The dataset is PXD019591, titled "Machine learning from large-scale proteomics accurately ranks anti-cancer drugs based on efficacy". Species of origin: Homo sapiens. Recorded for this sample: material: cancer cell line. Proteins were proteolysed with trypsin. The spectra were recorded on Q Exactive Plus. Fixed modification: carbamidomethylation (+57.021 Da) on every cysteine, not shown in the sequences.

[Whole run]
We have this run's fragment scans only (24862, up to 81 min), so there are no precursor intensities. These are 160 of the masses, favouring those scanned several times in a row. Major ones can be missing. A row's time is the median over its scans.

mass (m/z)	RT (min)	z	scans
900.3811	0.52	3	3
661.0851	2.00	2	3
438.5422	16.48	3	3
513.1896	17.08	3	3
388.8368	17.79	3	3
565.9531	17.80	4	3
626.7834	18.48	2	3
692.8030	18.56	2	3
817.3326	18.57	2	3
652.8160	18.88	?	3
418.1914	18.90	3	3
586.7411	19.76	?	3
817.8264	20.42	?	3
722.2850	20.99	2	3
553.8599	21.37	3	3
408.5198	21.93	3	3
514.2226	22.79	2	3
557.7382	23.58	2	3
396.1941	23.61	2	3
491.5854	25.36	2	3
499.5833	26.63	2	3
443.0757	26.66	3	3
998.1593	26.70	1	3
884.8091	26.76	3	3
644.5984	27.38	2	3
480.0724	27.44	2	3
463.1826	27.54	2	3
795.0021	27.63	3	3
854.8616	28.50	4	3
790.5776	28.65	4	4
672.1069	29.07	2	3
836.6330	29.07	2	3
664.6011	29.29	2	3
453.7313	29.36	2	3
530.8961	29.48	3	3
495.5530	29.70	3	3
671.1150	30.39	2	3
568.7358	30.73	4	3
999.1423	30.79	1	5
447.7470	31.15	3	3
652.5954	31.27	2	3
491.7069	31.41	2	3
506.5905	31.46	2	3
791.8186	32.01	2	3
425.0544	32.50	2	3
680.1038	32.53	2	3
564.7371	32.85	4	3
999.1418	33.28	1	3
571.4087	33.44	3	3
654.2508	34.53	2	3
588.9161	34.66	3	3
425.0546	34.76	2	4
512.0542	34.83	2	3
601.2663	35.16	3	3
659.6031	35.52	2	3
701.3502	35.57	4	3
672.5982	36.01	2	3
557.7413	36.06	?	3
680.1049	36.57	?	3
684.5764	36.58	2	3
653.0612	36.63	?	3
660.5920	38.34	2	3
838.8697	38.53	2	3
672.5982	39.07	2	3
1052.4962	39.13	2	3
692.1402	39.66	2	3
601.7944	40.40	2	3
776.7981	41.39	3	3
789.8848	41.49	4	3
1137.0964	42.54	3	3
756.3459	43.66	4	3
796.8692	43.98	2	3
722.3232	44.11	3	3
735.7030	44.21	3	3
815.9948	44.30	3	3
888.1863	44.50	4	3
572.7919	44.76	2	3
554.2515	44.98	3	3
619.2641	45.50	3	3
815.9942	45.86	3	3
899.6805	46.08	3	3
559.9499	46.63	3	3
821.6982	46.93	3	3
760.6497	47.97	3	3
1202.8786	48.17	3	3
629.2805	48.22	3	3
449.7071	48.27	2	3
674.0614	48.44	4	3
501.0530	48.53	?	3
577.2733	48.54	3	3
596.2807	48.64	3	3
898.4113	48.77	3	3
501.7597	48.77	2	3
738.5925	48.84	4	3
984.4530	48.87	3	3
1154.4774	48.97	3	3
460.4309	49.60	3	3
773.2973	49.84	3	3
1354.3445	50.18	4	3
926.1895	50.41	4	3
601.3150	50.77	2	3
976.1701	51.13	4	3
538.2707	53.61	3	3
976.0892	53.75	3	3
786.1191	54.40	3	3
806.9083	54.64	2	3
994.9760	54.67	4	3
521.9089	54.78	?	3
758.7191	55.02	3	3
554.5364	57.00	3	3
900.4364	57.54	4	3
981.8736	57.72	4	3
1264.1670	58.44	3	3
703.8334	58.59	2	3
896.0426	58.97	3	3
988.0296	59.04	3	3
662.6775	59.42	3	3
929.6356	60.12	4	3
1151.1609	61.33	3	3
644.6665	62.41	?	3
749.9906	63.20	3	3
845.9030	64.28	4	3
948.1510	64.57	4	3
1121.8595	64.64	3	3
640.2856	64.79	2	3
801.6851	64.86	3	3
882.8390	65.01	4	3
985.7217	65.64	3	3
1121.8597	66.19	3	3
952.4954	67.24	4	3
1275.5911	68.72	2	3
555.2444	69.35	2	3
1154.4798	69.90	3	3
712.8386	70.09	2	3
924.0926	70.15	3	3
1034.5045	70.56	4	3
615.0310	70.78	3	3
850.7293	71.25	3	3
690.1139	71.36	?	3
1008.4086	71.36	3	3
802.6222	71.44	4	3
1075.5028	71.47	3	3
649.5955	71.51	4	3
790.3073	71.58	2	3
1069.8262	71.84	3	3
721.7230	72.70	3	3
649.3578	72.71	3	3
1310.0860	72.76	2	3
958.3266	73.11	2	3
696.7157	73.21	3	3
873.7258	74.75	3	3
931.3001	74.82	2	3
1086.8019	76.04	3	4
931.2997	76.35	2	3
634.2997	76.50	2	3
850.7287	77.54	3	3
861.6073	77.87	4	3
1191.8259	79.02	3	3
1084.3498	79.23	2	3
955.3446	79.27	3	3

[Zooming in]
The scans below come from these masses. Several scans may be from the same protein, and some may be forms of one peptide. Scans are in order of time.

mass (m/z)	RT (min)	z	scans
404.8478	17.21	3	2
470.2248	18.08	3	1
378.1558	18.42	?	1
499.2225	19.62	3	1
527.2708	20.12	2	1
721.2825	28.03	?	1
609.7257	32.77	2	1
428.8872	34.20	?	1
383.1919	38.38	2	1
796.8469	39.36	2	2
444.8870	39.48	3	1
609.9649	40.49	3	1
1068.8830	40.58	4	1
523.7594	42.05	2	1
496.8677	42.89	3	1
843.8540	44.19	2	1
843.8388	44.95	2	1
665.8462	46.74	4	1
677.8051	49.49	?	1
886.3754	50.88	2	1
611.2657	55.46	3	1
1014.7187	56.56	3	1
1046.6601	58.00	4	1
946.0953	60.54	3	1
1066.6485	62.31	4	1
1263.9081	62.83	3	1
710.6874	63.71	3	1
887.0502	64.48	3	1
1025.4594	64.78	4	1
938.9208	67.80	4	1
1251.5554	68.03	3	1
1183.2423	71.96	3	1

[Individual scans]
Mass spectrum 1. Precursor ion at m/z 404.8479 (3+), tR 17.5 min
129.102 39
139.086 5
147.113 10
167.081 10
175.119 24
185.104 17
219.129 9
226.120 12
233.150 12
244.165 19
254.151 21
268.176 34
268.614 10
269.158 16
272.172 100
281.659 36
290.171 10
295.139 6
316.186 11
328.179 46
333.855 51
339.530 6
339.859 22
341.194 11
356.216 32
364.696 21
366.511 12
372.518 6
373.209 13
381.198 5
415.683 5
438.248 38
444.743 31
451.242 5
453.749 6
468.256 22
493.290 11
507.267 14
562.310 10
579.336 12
Peak identities:
y1+ +R 175.119
y2+ +P 272.172
y4++ +PS[Phospho] 268.614
y3-H3PO4+ 341.194
y4-H3PO4+ 438.248
y7-H3PO4++ 415.683
b2-NH3+ 268.176
b4-NH3+ 493.290
b5-H3PO4+ 579.336
b5-H3PO4++ 290.171
Proposed peptide: KRPQS[Phospho]PS[Phospho]PR
Posterior probability: 0.99
Source protein: Protein SCAF11 (SCAF11, Q99590)

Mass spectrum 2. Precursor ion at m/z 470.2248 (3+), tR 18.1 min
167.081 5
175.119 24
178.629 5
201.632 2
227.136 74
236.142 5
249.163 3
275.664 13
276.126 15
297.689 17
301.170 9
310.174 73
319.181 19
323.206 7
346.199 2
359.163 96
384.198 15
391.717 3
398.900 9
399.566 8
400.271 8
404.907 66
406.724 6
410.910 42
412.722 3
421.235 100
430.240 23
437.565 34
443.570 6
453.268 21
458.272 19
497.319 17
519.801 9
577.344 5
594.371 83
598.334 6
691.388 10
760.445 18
Peak identities: no assignments
Proposed peptide: unidentified

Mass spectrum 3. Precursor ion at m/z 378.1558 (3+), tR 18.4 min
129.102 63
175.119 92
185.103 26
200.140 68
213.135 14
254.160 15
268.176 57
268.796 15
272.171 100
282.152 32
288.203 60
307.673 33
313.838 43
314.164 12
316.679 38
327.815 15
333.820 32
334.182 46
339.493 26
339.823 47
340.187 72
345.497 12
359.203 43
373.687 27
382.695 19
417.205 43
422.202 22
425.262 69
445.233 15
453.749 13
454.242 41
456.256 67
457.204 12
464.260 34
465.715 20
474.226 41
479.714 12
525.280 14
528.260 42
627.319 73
Peak identities:
y1+ +R 175.119
y2+ +I 288.203
y3+ +H 425.262
y3++ 213.135
y5+ +SD 627.319
y5++ 314.164
y6++ +H 382.695
y6-H2O++ 373.687
y7-H3PO4++ 417.205
y8-H3PO4++ 474.226
parent-H3PO4+++ 345.497
Proposed peptide: SNS[Phospho]HSDHIR
Posterior probability: 0.98
Source protein: UPF0547 protein C16orf87 (C16orf87, Q6PH81)

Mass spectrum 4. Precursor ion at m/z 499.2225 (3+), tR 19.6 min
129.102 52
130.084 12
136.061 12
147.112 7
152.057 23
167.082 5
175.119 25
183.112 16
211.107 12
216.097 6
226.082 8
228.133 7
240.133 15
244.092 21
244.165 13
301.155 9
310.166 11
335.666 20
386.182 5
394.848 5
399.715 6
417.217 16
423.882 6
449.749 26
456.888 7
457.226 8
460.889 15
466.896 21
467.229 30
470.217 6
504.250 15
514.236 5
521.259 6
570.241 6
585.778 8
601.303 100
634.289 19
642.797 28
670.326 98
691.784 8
Peak identities:
y1+ +R 175.119
y3+ +QN 417.217
y4+ +S 504.250
y5+ +P 601.303
y5++ 301.155
y9++ 570.241
y11++ +NE 691.784
b2+ +IN 228.133
y6-H3PO4+ 670.326
y6-H3PO4++ 335.666
y7-H3PO4++ 399.715
y9-H3PO4++ 521.259
y10-H3PO4++ 585.778
y11-H3PO4++ 642.797
b2-NH3+ 211.107
internal SQ 216.097
internal NE-H2O 226.082
internal NE 244.092
Proposed peptide: INENEKS[Phospho]PSQNR
Posterior probability: 0.99
Source protein: Fizzy-related protein homolog (FZR1, Q9UM11)

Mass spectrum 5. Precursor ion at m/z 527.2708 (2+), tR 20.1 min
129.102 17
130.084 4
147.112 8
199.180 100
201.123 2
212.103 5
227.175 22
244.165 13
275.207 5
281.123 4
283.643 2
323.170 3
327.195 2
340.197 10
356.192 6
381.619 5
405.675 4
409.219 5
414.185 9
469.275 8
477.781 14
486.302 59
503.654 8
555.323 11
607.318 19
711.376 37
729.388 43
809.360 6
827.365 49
Peak identities:
y1+ +K 147.112
y2+ +K 275.207
y4+ +PN 486.302
y7+ +SSS[Phospho] 827.365
y7++ 414.185
b2+ +II 227.175
y1-H2O+ 129.102
y1-NH3+ 130.084
y4-NH3+ 469.275
y5-H3PO4+ 555.323
y7-H3PO4+ 729.388
y7-H2O+ 809.360
y7-NH3++ 405.675
a2+ 199.180
internal IS 201.123
internal PN 212.103
internal PNK 340.197
Proposed peptide: IISSS[Phospho]PNKK
Posterior probability: 0.95
Source protein: Zinc finger protein 507 (ZNF507, Q8TCN5)

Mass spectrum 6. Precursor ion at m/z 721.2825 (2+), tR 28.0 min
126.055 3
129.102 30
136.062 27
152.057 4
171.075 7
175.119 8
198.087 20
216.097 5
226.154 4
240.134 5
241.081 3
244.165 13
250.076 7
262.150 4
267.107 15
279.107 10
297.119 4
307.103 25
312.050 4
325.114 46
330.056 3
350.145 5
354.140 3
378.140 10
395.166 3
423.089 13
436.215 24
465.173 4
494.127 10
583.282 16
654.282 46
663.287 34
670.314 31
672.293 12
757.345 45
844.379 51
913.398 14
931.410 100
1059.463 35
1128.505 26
Peak identities:
y1+ +R 175.119
y2+ +S 262.150
y4+ +SS 436.215
y5+ +F 583.282
y6+ +S 670.314
y7+ +S 757.345
y8+ +S 844.379
y9+ +S 931.410
y11+ +GA 1059.463
b2+ +QS 216.097
y9-H2O+ 913.398
b2-H2O+ 198.087
b4-NH3+ 423.089
b5-NH3+ 494.127
parent-H3PO4++ 672.293
Proposed peptide: QSS[Phospho]GASSSSFSSSR
Posterior probability: 0.95
Source protein: ATP-dependent RNA helicase DDX3X (DDX3X, O00571)

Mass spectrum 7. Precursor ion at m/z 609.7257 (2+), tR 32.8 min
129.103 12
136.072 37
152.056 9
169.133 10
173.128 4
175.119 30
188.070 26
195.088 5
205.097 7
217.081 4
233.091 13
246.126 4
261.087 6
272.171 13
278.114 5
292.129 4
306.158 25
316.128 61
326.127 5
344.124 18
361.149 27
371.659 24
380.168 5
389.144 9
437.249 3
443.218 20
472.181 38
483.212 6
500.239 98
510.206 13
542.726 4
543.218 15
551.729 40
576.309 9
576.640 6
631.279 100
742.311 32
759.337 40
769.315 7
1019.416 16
Peak identities:
y1+ +R 175.119
y2+ +M 306.158
y3+ +H 443.218
y4+ +G 500.239
y5+ +M 631.279
y6+ +Q 759.337
y4-NH3+ 483.212
y6-NH3+ 742.311
y6-NH3++ 371.659
internal GH 195.088
internal YQ 292.129
internal MGH 326.127
Proposed peptide: ES[Phospho]YQMGHMR
Posterior probability: 0.80
Next best: ESY[Phospho]QMGHMR (confidence 0.20)
Source protein: Disintegrin and metalloproteinase domain-containing protein 10 (ADAM10, O14672)

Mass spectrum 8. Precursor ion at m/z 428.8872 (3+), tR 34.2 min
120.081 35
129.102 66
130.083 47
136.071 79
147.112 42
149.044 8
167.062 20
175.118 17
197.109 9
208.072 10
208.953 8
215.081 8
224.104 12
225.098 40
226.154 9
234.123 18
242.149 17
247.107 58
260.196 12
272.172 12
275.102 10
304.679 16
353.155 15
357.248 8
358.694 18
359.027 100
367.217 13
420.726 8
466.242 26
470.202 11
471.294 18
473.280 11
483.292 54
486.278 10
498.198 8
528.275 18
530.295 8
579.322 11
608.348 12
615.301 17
Peak identities:
y1+ +K 147.112
y2+ +L 260.196
b2+ +SH 225.098
b3+ +Q 353.155
b4+ +L 466.242
b5+ +I 579.322
b6++ +H 358.694
y1-H2O+ 129.102
y5-H3PO4+ 471.294
y6-H3PO4+ 608.348
y6-H3PO4++ 304.679
b8-H2O++ 420.726
Proposed peptide: SHQLIHAAS[Phospho]LK
Posterior probability: 0.99
Source protein: Zinc finger CCCH-type antiviral protein 1-like (ZC3HAV1L, Q96H79)

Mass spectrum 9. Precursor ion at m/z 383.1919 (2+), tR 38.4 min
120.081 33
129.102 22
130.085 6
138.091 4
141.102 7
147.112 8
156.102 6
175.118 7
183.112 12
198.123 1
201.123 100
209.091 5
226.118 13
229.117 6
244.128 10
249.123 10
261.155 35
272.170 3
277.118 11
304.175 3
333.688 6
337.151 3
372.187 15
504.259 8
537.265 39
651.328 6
Peak identities: no assignments
Proposed peptide: no reliable match

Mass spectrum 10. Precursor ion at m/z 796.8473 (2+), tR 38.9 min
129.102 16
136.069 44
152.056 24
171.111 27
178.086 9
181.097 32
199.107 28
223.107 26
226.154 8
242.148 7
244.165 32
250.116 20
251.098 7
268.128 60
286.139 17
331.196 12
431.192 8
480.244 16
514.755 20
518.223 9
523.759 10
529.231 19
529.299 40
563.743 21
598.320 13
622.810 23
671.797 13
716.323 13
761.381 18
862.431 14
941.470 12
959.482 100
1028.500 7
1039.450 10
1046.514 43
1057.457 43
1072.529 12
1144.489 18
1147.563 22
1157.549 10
Peak identities:
y2+ +PK 244.165
y3+ +S 331.196
y5+ +PT 529.299
y9+ 1057.457
y9++ 529.231
y10+ +S 1144.489
y12++ +PT 671.797
b2+ +YS 251.098
y1-H2O+ 129.102
y2-H2O+ 226.154
y6-H3PO4+ 598.320
y7-H3PO4+ 761.381
y8-H3PO4+ 862.431
y9-H3PO4+ 959.482
y9-H2O+ 1039.450
y9-H3PO4++ 480.244
y10-H3PO4+ 1046.514
y10-H3PO4++ 523.759
y10-H2O++ 563.743
y11-H3PO4+ 1147.563
y12-H3PO4++ 622.810
b4-H2O+ 431.192
b5-H2O+ 518.223
b7-H2O+ 716.323
a2+ 223.107
internal PT-CO 171.111
internal PT-H2O 181.097
internal PT 199.107
internal SPT-H2O 268.128
internal SPT 286.139
Proposed peptide: YSPTSPTYS[Phospho]PTSPK
Posterior probability: 0.99
Source protein: DNA-directed RNA polymerase II subunit RPB1 (POLR2A, P24928)

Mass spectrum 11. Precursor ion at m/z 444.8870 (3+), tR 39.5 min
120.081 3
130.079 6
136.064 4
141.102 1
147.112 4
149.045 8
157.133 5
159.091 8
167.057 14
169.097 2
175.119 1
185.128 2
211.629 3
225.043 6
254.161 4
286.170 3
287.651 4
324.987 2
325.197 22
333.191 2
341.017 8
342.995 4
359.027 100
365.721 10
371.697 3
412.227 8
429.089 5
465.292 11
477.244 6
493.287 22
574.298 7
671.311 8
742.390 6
Peak identities:
y1+ +K 147.112
y2+ +W 333.191
y4+ +GS 477.244
y5+ +P 574.298
y5++ 287.651
b2+ +RP 254.161
b3+ +A 325.197
b4++ +P 211.629
b5+ +A 493.287
y7-H3PO4+ 742.390
y7-H3PO4++ 371.697
a5+ 465.292
parent-H3PO4+++ 412.227
immonium W 159.091
Proposed peptide: RPAPAVS[Phospho]PGSWK
Posterior probability: 0.99
Source protein: Chromosome alignment-maintaining phosphoprotein 1 (CHAMP1, Q96JM3)

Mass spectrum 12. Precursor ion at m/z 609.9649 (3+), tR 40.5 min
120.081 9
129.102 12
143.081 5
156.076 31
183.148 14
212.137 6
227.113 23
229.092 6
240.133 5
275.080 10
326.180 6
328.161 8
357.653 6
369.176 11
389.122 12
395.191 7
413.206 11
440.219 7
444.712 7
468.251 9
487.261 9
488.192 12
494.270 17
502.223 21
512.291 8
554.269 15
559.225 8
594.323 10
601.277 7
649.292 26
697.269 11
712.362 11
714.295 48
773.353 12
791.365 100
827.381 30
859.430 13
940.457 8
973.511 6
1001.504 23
Peak identities:
y1+ +H 156.076
y2+ +A 227.113
y3+ +V 326.180
y4+ +N 440.219
y5+ +N 554.269
y6+ +C 714.295
y6++ 357.653
y7+ +L 827.381
y8+ +L 940.457
b2+ +AA 143.081
b9+ 791.365
b10++ +P 444.712
b11+ +L 1001.504
y6-NH3+ 697.269
b9-H2O+ 773.353
a11+ 973.511
internal NN 229.092
internal CN 275.080
internal NNV 328.161
internal CNN 389.122
internal CNNV 488.192
immonium F 120.081
Proposed peptide: AAFKGDSGGPLLCNNVAH
Posterior probability: 0.99
Source protein: Cathepsin G (CTSG, P08311)

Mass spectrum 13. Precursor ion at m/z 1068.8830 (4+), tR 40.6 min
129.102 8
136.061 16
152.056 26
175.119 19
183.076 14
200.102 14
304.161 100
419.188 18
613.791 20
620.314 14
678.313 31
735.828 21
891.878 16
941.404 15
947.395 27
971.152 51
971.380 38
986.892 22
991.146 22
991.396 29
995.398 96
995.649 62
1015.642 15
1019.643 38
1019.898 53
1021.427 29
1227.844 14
Peak identities: no assignments
Proposed peptide: none found

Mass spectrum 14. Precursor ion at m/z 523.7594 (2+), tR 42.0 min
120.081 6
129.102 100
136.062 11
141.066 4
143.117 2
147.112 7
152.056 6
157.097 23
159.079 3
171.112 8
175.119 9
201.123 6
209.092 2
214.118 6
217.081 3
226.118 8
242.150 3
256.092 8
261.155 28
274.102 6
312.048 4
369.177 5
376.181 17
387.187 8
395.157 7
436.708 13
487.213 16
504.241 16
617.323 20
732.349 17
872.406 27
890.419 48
Peak identities: no assignments
Proposed peptide: no reliable match

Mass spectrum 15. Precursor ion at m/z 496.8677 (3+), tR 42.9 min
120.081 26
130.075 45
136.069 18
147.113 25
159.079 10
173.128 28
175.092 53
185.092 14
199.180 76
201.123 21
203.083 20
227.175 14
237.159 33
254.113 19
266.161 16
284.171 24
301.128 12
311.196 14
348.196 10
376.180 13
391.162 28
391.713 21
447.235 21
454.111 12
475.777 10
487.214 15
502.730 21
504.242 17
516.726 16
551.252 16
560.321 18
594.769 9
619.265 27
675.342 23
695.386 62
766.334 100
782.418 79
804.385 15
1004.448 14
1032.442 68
Peak identities:
y1+ +K 147.113
y2+ +H 284.171
y3+ +Y 447.235
y4+ +L 560.321
y5+ +D 675.342
y6+ +E 804.385
b2+ +MA 203.083
y2-H2O+ 266.161
y8-H3PO4+ 1004.448
y8-H3PO4++ 502.730
y9-H3PO4++ 551.252
y10-H3PO4++ 594.769
a2+ 175.092
Proposed peptide: MASPS[Phospho]MEDLYHK
Posterior probability: 0.98
Source protein: Cell division cycle and apoptosis regulator protein 1 (CCAR1, Q8IX12)

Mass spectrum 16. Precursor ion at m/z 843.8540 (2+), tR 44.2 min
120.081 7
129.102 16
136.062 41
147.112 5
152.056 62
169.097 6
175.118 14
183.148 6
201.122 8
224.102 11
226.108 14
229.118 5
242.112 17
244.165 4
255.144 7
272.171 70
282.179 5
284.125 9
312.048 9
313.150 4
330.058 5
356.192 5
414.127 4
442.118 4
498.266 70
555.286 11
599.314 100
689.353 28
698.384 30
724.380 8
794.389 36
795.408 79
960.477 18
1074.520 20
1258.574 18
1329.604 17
Peak identities:
y1+ +R 175.118
y2+ +P 272.171
y4+ +PE 498.266
y5+ +T 599.314
y6+ +V 698.384
y8+ +DF 960.477
y9+ +N 1074.520
y2-NH3+ 255.144
y11-H3PO4+ 1258.574
y12-H3PO4+ 1329.604
b3-H2O+ 242.112
b4-H2O+ 313.150
internal VT 201.122
immonium F 120.081
Proposed peptide: ASTAS[Phospho]DNDFVTPEPR
Posterior probability: 0.98
Source protein: Condensin complex subunit 1 (NCAPD2, Q15021)

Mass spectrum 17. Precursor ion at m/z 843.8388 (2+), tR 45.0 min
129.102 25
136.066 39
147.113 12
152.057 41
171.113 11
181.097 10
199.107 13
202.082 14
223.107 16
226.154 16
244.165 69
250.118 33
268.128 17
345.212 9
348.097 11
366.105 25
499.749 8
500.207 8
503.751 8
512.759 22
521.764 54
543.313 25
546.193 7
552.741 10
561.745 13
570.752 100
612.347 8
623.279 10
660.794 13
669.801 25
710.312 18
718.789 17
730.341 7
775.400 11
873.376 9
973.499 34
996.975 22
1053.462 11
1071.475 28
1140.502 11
Peak identities:
y1+ +K 147.113
y2+ +P 244.165
y3+ +T 345.212
y5+ +PT 543.313
y6+ +S[Phospho] 710.312
y7+ +Y 873.376
y9+ +PT 1071.475
y12++ +PTS[Phospho] 718.789
y1-H2O+ 129.102
y2-H2O+ 226.154
y7-H3PO4+ 775.400
y9-H3PO4+ 973.499
y9-H2O+ 1053.462
y10-H3PO4+ 1140.502
y10-H3PO4++ 570.752
y12-H3PO4++ 669.801
a2+ 223.107
internal PT-CO 171.113
internal PT-H2O 181.097
internal PT 199.107
internal PTS[Phospho]-H2O 348.097
internal PTS[Phospho] 366.105
Proposed peptide: YSPTS[Phospho]PTYS[Phospho]PTTPK
Posterior probability: 0.85
Next best: YSPTS[Phospho]PTYSPT[Phospho]TPK (confidence 0.10)
Source protein: DNA-directed RNA polymerase II subunit RPB1 (POLR2A, P24928)

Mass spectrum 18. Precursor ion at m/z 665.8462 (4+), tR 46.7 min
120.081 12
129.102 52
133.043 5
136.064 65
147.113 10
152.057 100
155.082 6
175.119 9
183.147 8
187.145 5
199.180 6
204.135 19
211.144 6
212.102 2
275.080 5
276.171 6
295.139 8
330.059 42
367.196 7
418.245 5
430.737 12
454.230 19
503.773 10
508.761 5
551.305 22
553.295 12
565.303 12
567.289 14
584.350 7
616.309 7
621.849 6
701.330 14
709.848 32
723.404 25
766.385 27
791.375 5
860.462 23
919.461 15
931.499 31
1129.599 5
Peak identities:
y1+ +K 147.113
y2+ +G 204.135
y3+ +Y 367.196
y4+ +S 454.230
y5+ +V 553.295
y7+ +GI 723.404
y8+ +H 860.462
y8++ 430.737
y9+ +A 931.499
y13++ 709.848
y14++ +L 766.385
b4+ 418.245
b10+ 919.461
b11++ +P 508.761
b12+ +L 1129.599
b12++ 565.303
b13++ +L 621.849
y1-H2O+ 129.102
y13-NH3++ 701.330
internal GP 155.082
internal PL 211.144
internal GGP 212.102
internal CN 275.080
internal FK 276.171
immonium F 120.081
immonium C(cam) 133.043
Proposed peptide: KAAFKGDSGGPLLCNNVAHGIVSYGK
Posterior probability: 0.99
Source protein: Cathepsin G (CTSG, P08311)

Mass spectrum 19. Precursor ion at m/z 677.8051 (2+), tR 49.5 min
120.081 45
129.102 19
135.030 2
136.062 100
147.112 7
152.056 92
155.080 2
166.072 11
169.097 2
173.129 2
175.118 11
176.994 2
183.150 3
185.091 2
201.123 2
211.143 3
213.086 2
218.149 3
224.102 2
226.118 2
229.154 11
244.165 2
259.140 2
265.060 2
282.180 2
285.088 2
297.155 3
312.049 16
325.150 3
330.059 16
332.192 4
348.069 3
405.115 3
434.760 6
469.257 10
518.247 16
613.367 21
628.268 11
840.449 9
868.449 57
Peak identities:
y1+ +K 147.112
y2+ +A 218.149
y3+ +N 332.192
y6+ +PAL 613.367
y10++ 518.247
y1-H2O+ 129.102
y2-NH3+ 201.123
y9-H3PO4+ 840.449
y10-H3PO4++ 469.257
internal PAL 282.180
immonium F 120.081
Proposed peptide: DGFPS[Phospho]GTPALNAK
Posterior probability: 0.55
Next best: DGFPSGT[Phospho]PALNAK (confidence 0.40)
Source protein: Serine/threonine-protein kinase PAK 2 (PAK2, Q13177)

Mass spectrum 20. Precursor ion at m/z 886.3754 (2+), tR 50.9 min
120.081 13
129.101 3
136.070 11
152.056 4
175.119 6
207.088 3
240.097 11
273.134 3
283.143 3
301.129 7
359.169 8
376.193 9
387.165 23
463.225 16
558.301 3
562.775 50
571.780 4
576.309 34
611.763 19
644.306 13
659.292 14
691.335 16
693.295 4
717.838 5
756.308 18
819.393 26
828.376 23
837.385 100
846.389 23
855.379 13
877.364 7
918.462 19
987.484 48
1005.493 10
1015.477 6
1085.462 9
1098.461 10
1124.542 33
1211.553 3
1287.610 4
Peak identities:
y1+ +R 175.119
y4+ +GGS 376.193
y5+ +S 463.225
y6+ +L 576.309
y7+ +D 691.335
y8+ +Q 819.393
y9+ +V 918.462
y10+ +S[Phospho] 1085.462
y11++ +H 611.763
y12++ +Y 693.295
b2+ +[Gln->pyro-Glu]-QQ 240.097
b3+ +F 387.165
y6-H2O+ 558.301
y10-H3PO4+ 987.484
y11-H3PO4+ 1124.542
y11-H3PO4++ 562.775
y12-H3PO4+ 1287.610
y12-H3PO4++ 644.306
y13-H3PO4++ 717.838
b6-H3PO4+ 756.308
b7-H3PO4+ 855.379
b9-H3PO4+ 1098.461
b10-H3PO4+ 1211.553
a3+ 359.169
parent-H3PO4++ 837.385
parent-H2O++ 877.364
internal YH-CO 273.134
internal YH 301.129
immonium F 120.081
Proposed peptide: [Gln->pyro-Glu]-QQFYHS[Phospho]VQDLSGGSR
Posterior probability: 0.99
Source protein: Serine/threonine-protein kinase A-Raf (ARAF, P10398)

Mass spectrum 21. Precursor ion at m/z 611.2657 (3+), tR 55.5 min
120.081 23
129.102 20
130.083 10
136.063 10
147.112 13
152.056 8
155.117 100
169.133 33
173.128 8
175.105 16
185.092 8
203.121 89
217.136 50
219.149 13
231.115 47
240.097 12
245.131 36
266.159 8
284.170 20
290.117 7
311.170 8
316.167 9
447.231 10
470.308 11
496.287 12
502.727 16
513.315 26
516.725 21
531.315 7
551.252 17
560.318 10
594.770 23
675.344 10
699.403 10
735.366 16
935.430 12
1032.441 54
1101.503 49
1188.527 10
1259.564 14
Relative to scan 15, the neutral mass is about 343.19 Da heavier. The peaks in common include that scan's y1+, y2+, y3+, y4+ and y5+.
Peak identities:
y1+ +K 147.112
y2+ +H 284.170
y3+ +Y 447.231
y4+ +L 560.318
y5+ +D 675.344
y7+ +ME 935.430
b2+ +VM 231.115
y1-H2O+ 129.102
y2-H2O+ 266.159
y8-H3PO4++ 502.727
y9-H3PO4+ 1101.503
y9-H3PO4++ 551.252
y10-H3PO4+ 1188.527
y10-H3PO4++ 594.770
y11-H3PO4+ 1259.564
a2+ 203.121
internal MAS 290.117
internal LMA 316.167
Proposed peptide: VMLMASPS[Phospho]MEDLYHK
Posterior probability: 0.99
Source protein: Cell division cycle and apoptosis regulator protein 1 (CCAR1, Q8IX12)

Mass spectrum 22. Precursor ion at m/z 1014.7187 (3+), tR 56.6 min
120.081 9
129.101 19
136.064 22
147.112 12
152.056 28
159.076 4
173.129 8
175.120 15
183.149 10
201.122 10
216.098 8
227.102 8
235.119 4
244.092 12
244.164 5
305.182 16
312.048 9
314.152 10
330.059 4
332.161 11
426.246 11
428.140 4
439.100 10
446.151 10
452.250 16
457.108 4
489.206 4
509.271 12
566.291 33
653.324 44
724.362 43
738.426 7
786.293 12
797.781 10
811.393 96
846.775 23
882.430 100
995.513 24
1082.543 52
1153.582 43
Peak identities:
y1+ +K 147.112
y3+ +GT 305.182
y4+ +F 452.250
y5+ +G 509.271
y6+ +G 566.291
y7+ +S 653.324
y8+ +A 724.362
y9+ +S 811.393
y10+ +A 882.430
y11+ +L 995.513
y12+ +S 1082.543
y13+ +A 1153.582
b4+ 446.151
y1-H2O+ 129.101
b4-H2O+ 428.140
b8-H3PO4+ 786.293
internal AS 159.076
internal SL-CO 173.129
internal SL 201.122
internal SQ 216.098
internal QD 244.092
immonium F 120.081
Proposed peptide: DSQDAS[Phospho]AEQS[Phospho]DHDDEVASLASASGGFGTK
Posterior probability: 0.80
Next best: DS[Phospho]QDASAEQS[Phospho]DHDDEVASLASASGGFGTK (confidence 0.10); DS[Phospho]QDAS[Phospho]AEQSDHDDEVASLASASGGFGTK (confidence 0.05)
Source protein: Enhancer of mRNA-decapping protein 4 (EDC4, Q6P2E9)

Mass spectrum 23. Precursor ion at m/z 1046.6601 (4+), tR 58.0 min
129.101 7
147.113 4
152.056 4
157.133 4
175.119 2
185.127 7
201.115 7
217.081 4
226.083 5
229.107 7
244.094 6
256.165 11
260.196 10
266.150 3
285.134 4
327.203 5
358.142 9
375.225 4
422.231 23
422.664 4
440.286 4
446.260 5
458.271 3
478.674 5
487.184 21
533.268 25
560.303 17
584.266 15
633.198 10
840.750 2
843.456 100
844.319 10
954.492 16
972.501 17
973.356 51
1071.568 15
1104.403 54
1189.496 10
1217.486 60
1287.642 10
Peak identities:
y1+ +K 147.113
y2+ +L 260.196
y3+ +D 375.225
y4+ +A 446.260
y5+ +N 560.303
y8+ +PSV 843.456
y8++ 422.231
y9+ +E 972.501
y10+ +V 1071.568
y12+ +SE 1287.642
b2+ +HF 285.134
b7+ 844.319
b7++ 422.664
b8+ +E 973.356
b8++ 487.184
b9+ +M 1104.403
b10+ +I 1217.486
y1-H2O+ 129.101
y9-H2O+ 954.492
b8-NH3++ 478.674
a10+ 1189.496
internal SE 217.081
internal NE-H2O 226.083
internal NE 244.094
internal PME 358.142
internal PSVNAD 584.266
internal PMECD 633.198
Proposed peptide: HFSEDNNEMIPMECDS[Phospho]FCSDQNESEVEPSVNADLK
Posterior probability: 0.45
Next best: HFSEDNNEMIPMECDSFCS[Phospho]DQNESEVEPSVNADLK (confidence 0.40); other (confidence 0.15)
Source protein: Protein SCAF11 (SCAF11, Q99590)

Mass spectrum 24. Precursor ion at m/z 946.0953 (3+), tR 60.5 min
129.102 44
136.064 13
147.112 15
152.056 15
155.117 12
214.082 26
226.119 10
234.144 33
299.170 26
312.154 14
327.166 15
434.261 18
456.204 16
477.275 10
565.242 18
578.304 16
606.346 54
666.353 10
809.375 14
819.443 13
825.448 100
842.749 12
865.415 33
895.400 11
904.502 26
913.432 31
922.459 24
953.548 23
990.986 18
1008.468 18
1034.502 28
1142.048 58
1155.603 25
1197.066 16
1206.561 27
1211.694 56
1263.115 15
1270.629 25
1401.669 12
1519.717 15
Peak identities:
y1+ +K 147.112
y2+ +S 234.144
y4+ +SL 434.261
y7+ +PFF 825.448
y8+ +K 953.548
y8++ 477.275
y10+ +SD 1155.603
y10++ 578.304
y11+ +D 1270.629
y12+ +M 1401.669
y14++ +SE 809.375
y16++ +LL 922.459
y17++ +H 990.986
y18++ +S 1034.502
y20++ +SQ 1142.048
y21++ +E 1206.561
y22++ +L 1263.115
y1-H2O+ 129.102
b3-H3PO4+ 214.082
b4-H3PO4+ 327.166
b5-H3PO4+ 456.204
b10-H3PO4+ 1008.468
parent-H3PO4+++ 913.432
Proposed peptide: SGS[Phospho]LESQSHLLSEMDSDKPFFSLSK
Posterior probability: 0.70
Next best: S[Phospho]GSLESQSHLLSEMDSDKPFFSLSK (confidence 0.25)
Source protein: FERM domain-containing protein 4B (FRMD4B, Q9Y2L6)

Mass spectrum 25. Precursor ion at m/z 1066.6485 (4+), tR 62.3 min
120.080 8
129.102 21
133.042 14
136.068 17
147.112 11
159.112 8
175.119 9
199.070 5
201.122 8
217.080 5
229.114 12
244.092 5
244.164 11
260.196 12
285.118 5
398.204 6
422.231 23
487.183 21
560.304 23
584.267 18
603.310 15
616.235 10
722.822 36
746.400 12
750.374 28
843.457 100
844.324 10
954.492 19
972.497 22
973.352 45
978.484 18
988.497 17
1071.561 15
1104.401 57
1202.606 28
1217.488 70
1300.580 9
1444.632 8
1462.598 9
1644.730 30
Peak identities:
y1+ +K 147.112
y2+ +L 260.196
y5+ +NAD 560.304
y7+ +SV 746.400
y8+ +P 843.457
y8++ 422.231
y9+ +E 972.497
y10+ +V 1071.561
b5+ 616.235
b7+ +NN 844.324
b8+ +E 973.352
b8++ 487.183
b9+ +M 1104.401
b10+ +I 1217.488
y1-H2O+ 129.102
y9-H2O+ 954.492
internal SE-H2O 199.070
internal SE 217.080
internal NE 244.092
internal PSVN 398.204
internal PSVNAD 584.267
immonium F 120.080
immonium C(cam) 133.042
Proposed peptide: HFSEDNNEMIPMECDS[Phospho]FCS[Phospho]DQNESEVEPSVNADLK
Posterior probability: 0.30
Next best: HFSEDNNEMIPMECDS[Phospho]FCSDQNES[Phospho]EVEPSVNADLK (confidence 0.30); HFSEDNNEMIPMECDSFCS[Phospho]DQNES[Phospho]EVEPSVNADLK (confidence 0.25)
Source protein: Protein SCAF11 (SCAF11, Q99590)

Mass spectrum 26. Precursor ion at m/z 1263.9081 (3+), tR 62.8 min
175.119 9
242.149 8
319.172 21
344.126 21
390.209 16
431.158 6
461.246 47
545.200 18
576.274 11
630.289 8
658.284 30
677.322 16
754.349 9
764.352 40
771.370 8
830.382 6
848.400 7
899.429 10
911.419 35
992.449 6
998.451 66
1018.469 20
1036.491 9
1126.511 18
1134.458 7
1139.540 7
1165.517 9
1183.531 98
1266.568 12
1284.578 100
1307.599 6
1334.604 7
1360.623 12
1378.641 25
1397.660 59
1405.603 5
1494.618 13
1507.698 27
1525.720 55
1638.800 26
Peak identities:
y1+ +R 175.119
y3+ +GS 319.172
y4+ +A 390.209
y5+ +A 461.246
y6+ +D 576.274
y7+ +T 677.322
y8+ +S 764.352
y9+ +F 911.419
y10+ +S 998.451
y11+ +Q 1126.511
y12+ +G 1183.531
y13+ +T 1284.578
y14+ +L 1397.660
y15+ +Q 1525.720
y16+ +I 1638.800
b10+ 1134.458
b14+ 1494.618
y12-H2O+ 1165.517
y13-H2O+ 1266.568
y15-H2O+ 1507.698
y22-H2O++ 1139.540
b10-H3PO4+ 1036.491
internal IQ 242.149
internal PMD 344.126
internal PMDS 431.158
internal PMDSN 545.200
internal PMDSNL 658.284
Proposed peptide: STST[Phospho]PNVHMVSTTAPMDSNLIQLTGQSFSTDAAGSR
Posterior probability: 0.50
Next best: STS[Phospho]TPNVHMVSTTAPMDSNLIQLTGQSFSTDAAGSR (confidence 0.20); ST[Phospho]STPNVHMVSTTAPMDSNLIQLTGQSFSTDAAGSR (confidence 0.10); S[Phospho]TSTPNVHMVSTTAPMDSNLIQLTGQSFSTDAAGSR (confidence 0.10)
Source protein: Serine/threonine-protein kinase A-Raf (ARAF, P10398)

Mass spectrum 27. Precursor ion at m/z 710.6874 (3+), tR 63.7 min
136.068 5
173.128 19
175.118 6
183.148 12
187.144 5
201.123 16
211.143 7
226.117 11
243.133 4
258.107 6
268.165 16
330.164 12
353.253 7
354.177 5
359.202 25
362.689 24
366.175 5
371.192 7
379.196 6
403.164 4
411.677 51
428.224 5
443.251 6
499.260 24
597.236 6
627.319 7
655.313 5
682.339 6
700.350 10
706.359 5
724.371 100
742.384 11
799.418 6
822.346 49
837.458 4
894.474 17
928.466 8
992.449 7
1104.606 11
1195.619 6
Peak identities:
y1+ +R 175.118
y3+ +PS 359.202
y5+ +AS[Phospho] 597.236
y7+ +PQ 822.346
y7++ 411.677
y9+ +GL 992.449
b2+ +SL 201.123
b3+ +E 330.164
b4+ +L 443.251
b6+ +QE 700.350
b7+ +V 799.418
b8+ +E 928.466
b11+ +PLG 1195.619
y4-H3PO4+ 428.224
y5-H3PO4+ 499.260
y6-H3PO4+ 627.319
y7-H3PO4+ 724.371
y7-H3PO4++ 362.689
y7-NH3++ 403.164
y8-H3PO4+ 837.458
y9-H3PO4+ 894.474
y11-H3PO4+ 1104.606
b6-H2O+ 682.339
a2+ 173.128
internal PL-CO 183.148
internal PL 211.143
internal PQ 226.117
internal LE 243.133
internal QE 258.107
internal PLG 268.165
internal ELQ 371.192
Proposed peptide: SLELQEVEPLGLPQAS[Phospho]PSR
Posterior probability: 0.99
Source protein: Enhancer of mRNA-decapping protein 4 (EDC4, Q6P2E9)

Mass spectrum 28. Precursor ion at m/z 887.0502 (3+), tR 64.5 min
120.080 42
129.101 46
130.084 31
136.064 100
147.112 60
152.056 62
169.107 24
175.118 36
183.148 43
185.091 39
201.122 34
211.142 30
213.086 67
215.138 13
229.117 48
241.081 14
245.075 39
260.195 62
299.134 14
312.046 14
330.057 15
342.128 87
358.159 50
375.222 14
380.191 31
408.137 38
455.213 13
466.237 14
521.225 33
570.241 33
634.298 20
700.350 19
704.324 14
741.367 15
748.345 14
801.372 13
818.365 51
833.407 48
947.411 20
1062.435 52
Peak identities:
y1+ +K 147.112
y2+ +I 260.195
y3+ +D 375.222
b2+ +LD 229.117
b3+ +E 358.159
b4+ +Y 521.225
b5+ +L 634.298
b6+ +N 748.345
y1-H2O+ 129.101
y1-NH3+ 130.084
y6-H3PO4+ 704.324
y8-H3PO4+ 947.411
y9-H3PO4+ 1062.435
a2+ 201.122
internal NSP 299.134
internal PDE 342.128
internal DEY 408.137
internal LPDE 455.213
internal PDEID 570.241
Proposed peptide: LDEYLNSPLPDEIDENS[Phospho]MEDIK
Posterior probability: 0.98
Source protein: Chloride intracellular channel protein 4 (CLIC4, Q9Y696)

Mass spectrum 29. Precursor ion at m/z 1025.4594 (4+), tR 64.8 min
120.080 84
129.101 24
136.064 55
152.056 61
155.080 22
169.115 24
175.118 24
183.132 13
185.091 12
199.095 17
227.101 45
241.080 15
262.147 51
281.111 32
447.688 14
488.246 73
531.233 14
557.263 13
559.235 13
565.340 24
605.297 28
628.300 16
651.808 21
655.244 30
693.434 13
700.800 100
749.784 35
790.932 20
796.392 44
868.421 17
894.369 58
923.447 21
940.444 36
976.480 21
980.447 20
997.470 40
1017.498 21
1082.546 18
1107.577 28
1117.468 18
Peak identities:
y1+ +R 175.118
y2+ +S 262.147
y4+ +PE 488.246
y5+ +S[Phospho] 655.244
y8+ +PAA 894.369
y8++ 447.688
y13++ 749.784
b8+ 940.444
b9+ +G 997.470
y5-H3PO4+ 557.263
y6-H3PO4+ 628.300
y8-H3PO4+ 796.392
y11-H3PO4+ 1117.468
y11-H3PO4++ 559.235
y13-H3PO4++ 700.800
b9-NH3+ 980.447
internal GP 155.080
internal PS 185.091
internal PE 227.101
immonium F 120.080
Proposed peptide: QSHFPETLGPPSASSPESPVLAASPEPWGPS[Phospho]PAAS[Phospho]PESR
Posterior probability: 0.90
Source protein: Chromosome alignment-maintaining phosphoprotein 1 (CHAMP1, Q96JM3)

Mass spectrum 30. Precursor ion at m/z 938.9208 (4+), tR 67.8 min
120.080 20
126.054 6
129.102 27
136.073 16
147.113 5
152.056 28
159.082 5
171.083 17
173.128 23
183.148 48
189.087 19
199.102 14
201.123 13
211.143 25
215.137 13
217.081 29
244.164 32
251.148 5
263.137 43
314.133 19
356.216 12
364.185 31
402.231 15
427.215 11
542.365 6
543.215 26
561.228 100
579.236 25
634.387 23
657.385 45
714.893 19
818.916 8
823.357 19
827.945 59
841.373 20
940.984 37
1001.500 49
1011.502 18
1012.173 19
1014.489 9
Peak identities:
y1+ +K 147.113
y2+ +P 244.164
y5+ +GIK 542.365
y12++ 657.385
y13++ +D 714.893
y15++ +PE 827.945
y17++ +PE 940.984
b2+ +SE 217.081
b3+ +P 314.133
b4+ +L 427.215
b9+ 1014.489
y1-H2O+ 129.102
a2+ 189.087
immonium F 120.080
Proposed peptide: SEPLPTFNQFS[Phospho]PIS[Phospho]S[Phospho]PEPEDPIKDNGFGIKPK
Posterior probability: 0.70
Next best: SEPLPT[Phospho]FNQFS[Phospho]PISS[Phospho]PEPEDPIKDNGFGIKPK (confidence 0.10); other (confidence 0.20)
Source protein: Zinc finger protein 592 (ZNF592, Q92610), if the peptide is right

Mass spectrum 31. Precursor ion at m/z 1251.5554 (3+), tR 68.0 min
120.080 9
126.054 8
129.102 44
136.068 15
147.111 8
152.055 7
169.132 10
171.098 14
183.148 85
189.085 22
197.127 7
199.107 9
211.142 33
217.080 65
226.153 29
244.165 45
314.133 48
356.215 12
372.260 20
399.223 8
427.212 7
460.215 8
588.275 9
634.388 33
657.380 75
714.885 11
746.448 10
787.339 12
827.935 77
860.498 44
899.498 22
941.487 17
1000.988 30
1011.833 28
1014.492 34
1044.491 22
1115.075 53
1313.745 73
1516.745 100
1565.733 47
Peak identities:
y1+ +K 147.111
y2+ +P 244.165
y3+ +K 372.260
y7+ 746.448
y8+ +N 860.498
y12+ 1313.745
y12++ 657.380
y13++ +D 714.885
y15++ +PE 827.935
b2+ +SE 217.080
b3+ +P 314.133
b4+ +L 427.212
b9+ 1014.492
y1-H2O+ 129.102
y2-H2O+ 226.153
a2+ 189.085
a4+ 399.223
internal PL-CO 183.148
internal PT 199.107
internal PL 211.142
internal PTFN 460.215
internal PTFNQ 588.275
immonium F 120.080
Proposed peptide: SEPLPTFNQFS[Phospho]PIS[Phospho]S[Phospho]PEPEDPIKDNGFGIKPK
Posterior probability: 0.65
Next best: other (confidence 0.35)
Source protein: Zinc finger protein 592 (ZNF592, Q92610), if the peptide is right

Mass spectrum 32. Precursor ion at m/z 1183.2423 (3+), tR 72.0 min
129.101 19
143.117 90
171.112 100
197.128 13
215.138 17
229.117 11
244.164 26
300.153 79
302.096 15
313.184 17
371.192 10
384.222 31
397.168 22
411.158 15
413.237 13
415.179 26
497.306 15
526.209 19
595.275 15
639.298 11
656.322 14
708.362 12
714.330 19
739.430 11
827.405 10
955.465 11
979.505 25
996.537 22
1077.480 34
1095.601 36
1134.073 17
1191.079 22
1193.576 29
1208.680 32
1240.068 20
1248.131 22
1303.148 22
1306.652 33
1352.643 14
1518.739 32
Peak identities:
y2+ +PK 244.164
y3+ +S[Phospho] 411.158
y5+ +LA 595.275
y6+ +L 708.362
y10+ 1193.576
y11+ +L 1306.652
b2+ +AV 171.112
b3+ +E 300.153
b4+ +L 413.237
b7+ +GDE 714.330
b8+ +L 827.405
b9+ +Q 955.465
y1-H2O+ 129.101
y3-H3PO4+ 313.184
y4-H3PO4+ 384.222
y5-H3PO4+ 497.306
y7-H3PO4+ 739.430
y9-H3PO4+ 996.537
y9-NH3+ 1077.480
y10-H3PO4+ 1095.601
y11-H3PO4+ 1208.680
y20-H3PO4++ 1134.073
y22-H3PO4++ 1248.131
y23-NH3++ 1352.643
a2+ 143.117
internal VE 229.117
internal GDE 302.096
internal ELQ 371.192
internal ELGD 415.179
Proposed peptide: AVELGDELQIDAIDDQKCDILVQEELLAS[Phospho]PK
Posterior probability: 0.99
Source protein: Chromosome alignment-maintaining phosphoprotein 1 (CHAMP1, Q96JM3)

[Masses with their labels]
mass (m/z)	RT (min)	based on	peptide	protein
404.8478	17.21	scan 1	KRPQS[Phospho]PS[Phospho]PR	SCAF11
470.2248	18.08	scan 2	unassigned	-
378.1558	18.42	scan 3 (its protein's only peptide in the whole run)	SNS[Phospho]HSDHIR	C16orf87 (rests on one peptide)
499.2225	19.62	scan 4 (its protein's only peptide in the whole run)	INENEKS[Phospho]PSQNR	FZR1 (rests on one peptide)
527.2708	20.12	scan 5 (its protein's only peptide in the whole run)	IISSS[Phospho]PNKK	ZNF507 (rests on one peptide)
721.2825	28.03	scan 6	QSS[Phospho]GASSSSFSSSR	DDX3X
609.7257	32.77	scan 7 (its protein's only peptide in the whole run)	ES[Phospho]YQMGHMR (site uncertain)	ADAM10 (rests on one peptide)
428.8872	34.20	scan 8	SHQLIHAAS[Phospho]LK	ZC3HAV1L
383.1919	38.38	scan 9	unassigned	-
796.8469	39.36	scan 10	YSPTSPTYS[Phospho]PTSPK	POLR2A
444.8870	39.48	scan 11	RPAPAVS[Phospho]PGSWK	CHAMP1
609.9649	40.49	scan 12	AAFKGDSGGPLLCNNVAH	CTSG
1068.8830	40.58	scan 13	unassigned	-
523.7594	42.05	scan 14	unassigned	-
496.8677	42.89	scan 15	MASPS[Phospho]MEDLYHK	CCAR1
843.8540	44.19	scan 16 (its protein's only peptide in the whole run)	ASTAS[Phospho]DNDFVTPEPR	NCAPD2 (rests on one peptide)
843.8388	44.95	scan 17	YSPTS[Phospho]PTYS[Phospho]PTTPK (site uncertain)	POLR2A
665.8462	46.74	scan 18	KAAFKGDSGGPLLCNNVAHGIVSYGK	CTSG
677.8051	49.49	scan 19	DGFPS[Phospho]GTPALNAK (site uncertain)	PAK2
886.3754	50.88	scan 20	[Gln->pyro-Glu]-QQFYHS[Phospho]VQDLSGGSR	ARAF
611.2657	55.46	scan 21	VMLMASPS[Phospho]MEDLYHK	CCAR1
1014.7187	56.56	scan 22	DSQDAS[Phospho]AEQS[Phospho]DHDDEVASLASASGGFGTK (site uncertain)	EDC4
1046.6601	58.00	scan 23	HFSEDNNEMIPMECDS[Phospho]FCSDQNESEVEPSVNADLK (site uncertain)	SCAF11
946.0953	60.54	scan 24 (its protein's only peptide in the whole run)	SGS[Phospho]LESQSHLLSEMDSDKPFFSLSK (site uncertain)	FRMD4B (rests on one peptide)
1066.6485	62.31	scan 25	HFSEDNNEMIPMECDS[Phospho]FCS[Phospho]DQNESEVEPSVNADLK (site uncertain)	SCAF11
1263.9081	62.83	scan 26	STST[Phospho]PNVHMVSTTAPMDSNLIQLTGQSFSTDAAGSR (site uncertain)	ARAF
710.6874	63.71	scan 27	SLELQEVEPLGLPQAS[Phospho]PSR	EDC4
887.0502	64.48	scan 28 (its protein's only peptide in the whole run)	LDEYLNSPLPDEIDENS[Phospho]MEDIK	CLIC4 (rests on one peptide)
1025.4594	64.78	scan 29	QSHFPETLGPPSASSPESPVLAASPEPWGPS[Phospho]PAAS[Phospho]PESR	CHAMP1
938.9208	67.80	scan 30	SEPLPTFNQFS[Phospho]PIS[Phospho]S[Phospho]PEPEDPIKDNGFGIKPK (uncertain)	ZNF592, if the peptide is right
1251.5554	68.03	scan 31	SEPLPTFNQFS[Phospho]PIS[Phospho]S[Phospho]PEPEDPIKDNGFGIKPK (uncertain)	ZNF592, if the peptide is right
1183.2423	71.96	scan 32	AVELGDELQIDAIDDQKCDILVQEELLAS[Phospho]PK	CHAMP1

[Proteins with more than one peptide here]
- Scans 1, 23 and 25: 2 peptides of Protein SCAF11 (SCAF11, Q99590). These scans cover residues 708-742 and 812-820 of its 1463 residues.
- Scans 10 and 17: 2 peptides of DNA-directed RNA polymerase II subunit RPB1 (POLR2A, P24928). These scans cover residues 1874-1887 and 1909-1922 of its 1970 residues.
- Scans 11, 29 and 32: 3 peptides of Chromosome alignment-maintaining phosphoprotein 1 (CHAMP1, Q96JM3). These scans cover residues 230-268, 302-313 and 575-605 of its 812 residues.
- Scans 12 and 18: 2 peptides of Cathepsin G (CTSG, P08311). These scans cover residues 194-219 of its 255 residues.
- Scans 15 and 21: 2 peptides of Cell division cycle and apoptosis regulator protein 1 (CCAR1, Q8IX12). These scans cover residues 449-463 of its 1150 residues.
- Scans 20 and 26: 2 peptides of Serine/threonine-protein kinase A-Raf (ARAF, P10398). These scans cover residues 152-166 and 212-247 of its 606 residues.
- Scans 22 and 27: 2 peptides of Enhancer of mRNA-decapping protein 4 (EDC4, Q6P2E9). These scans cover residues 708-726 and 870-898 of its 1401 residues.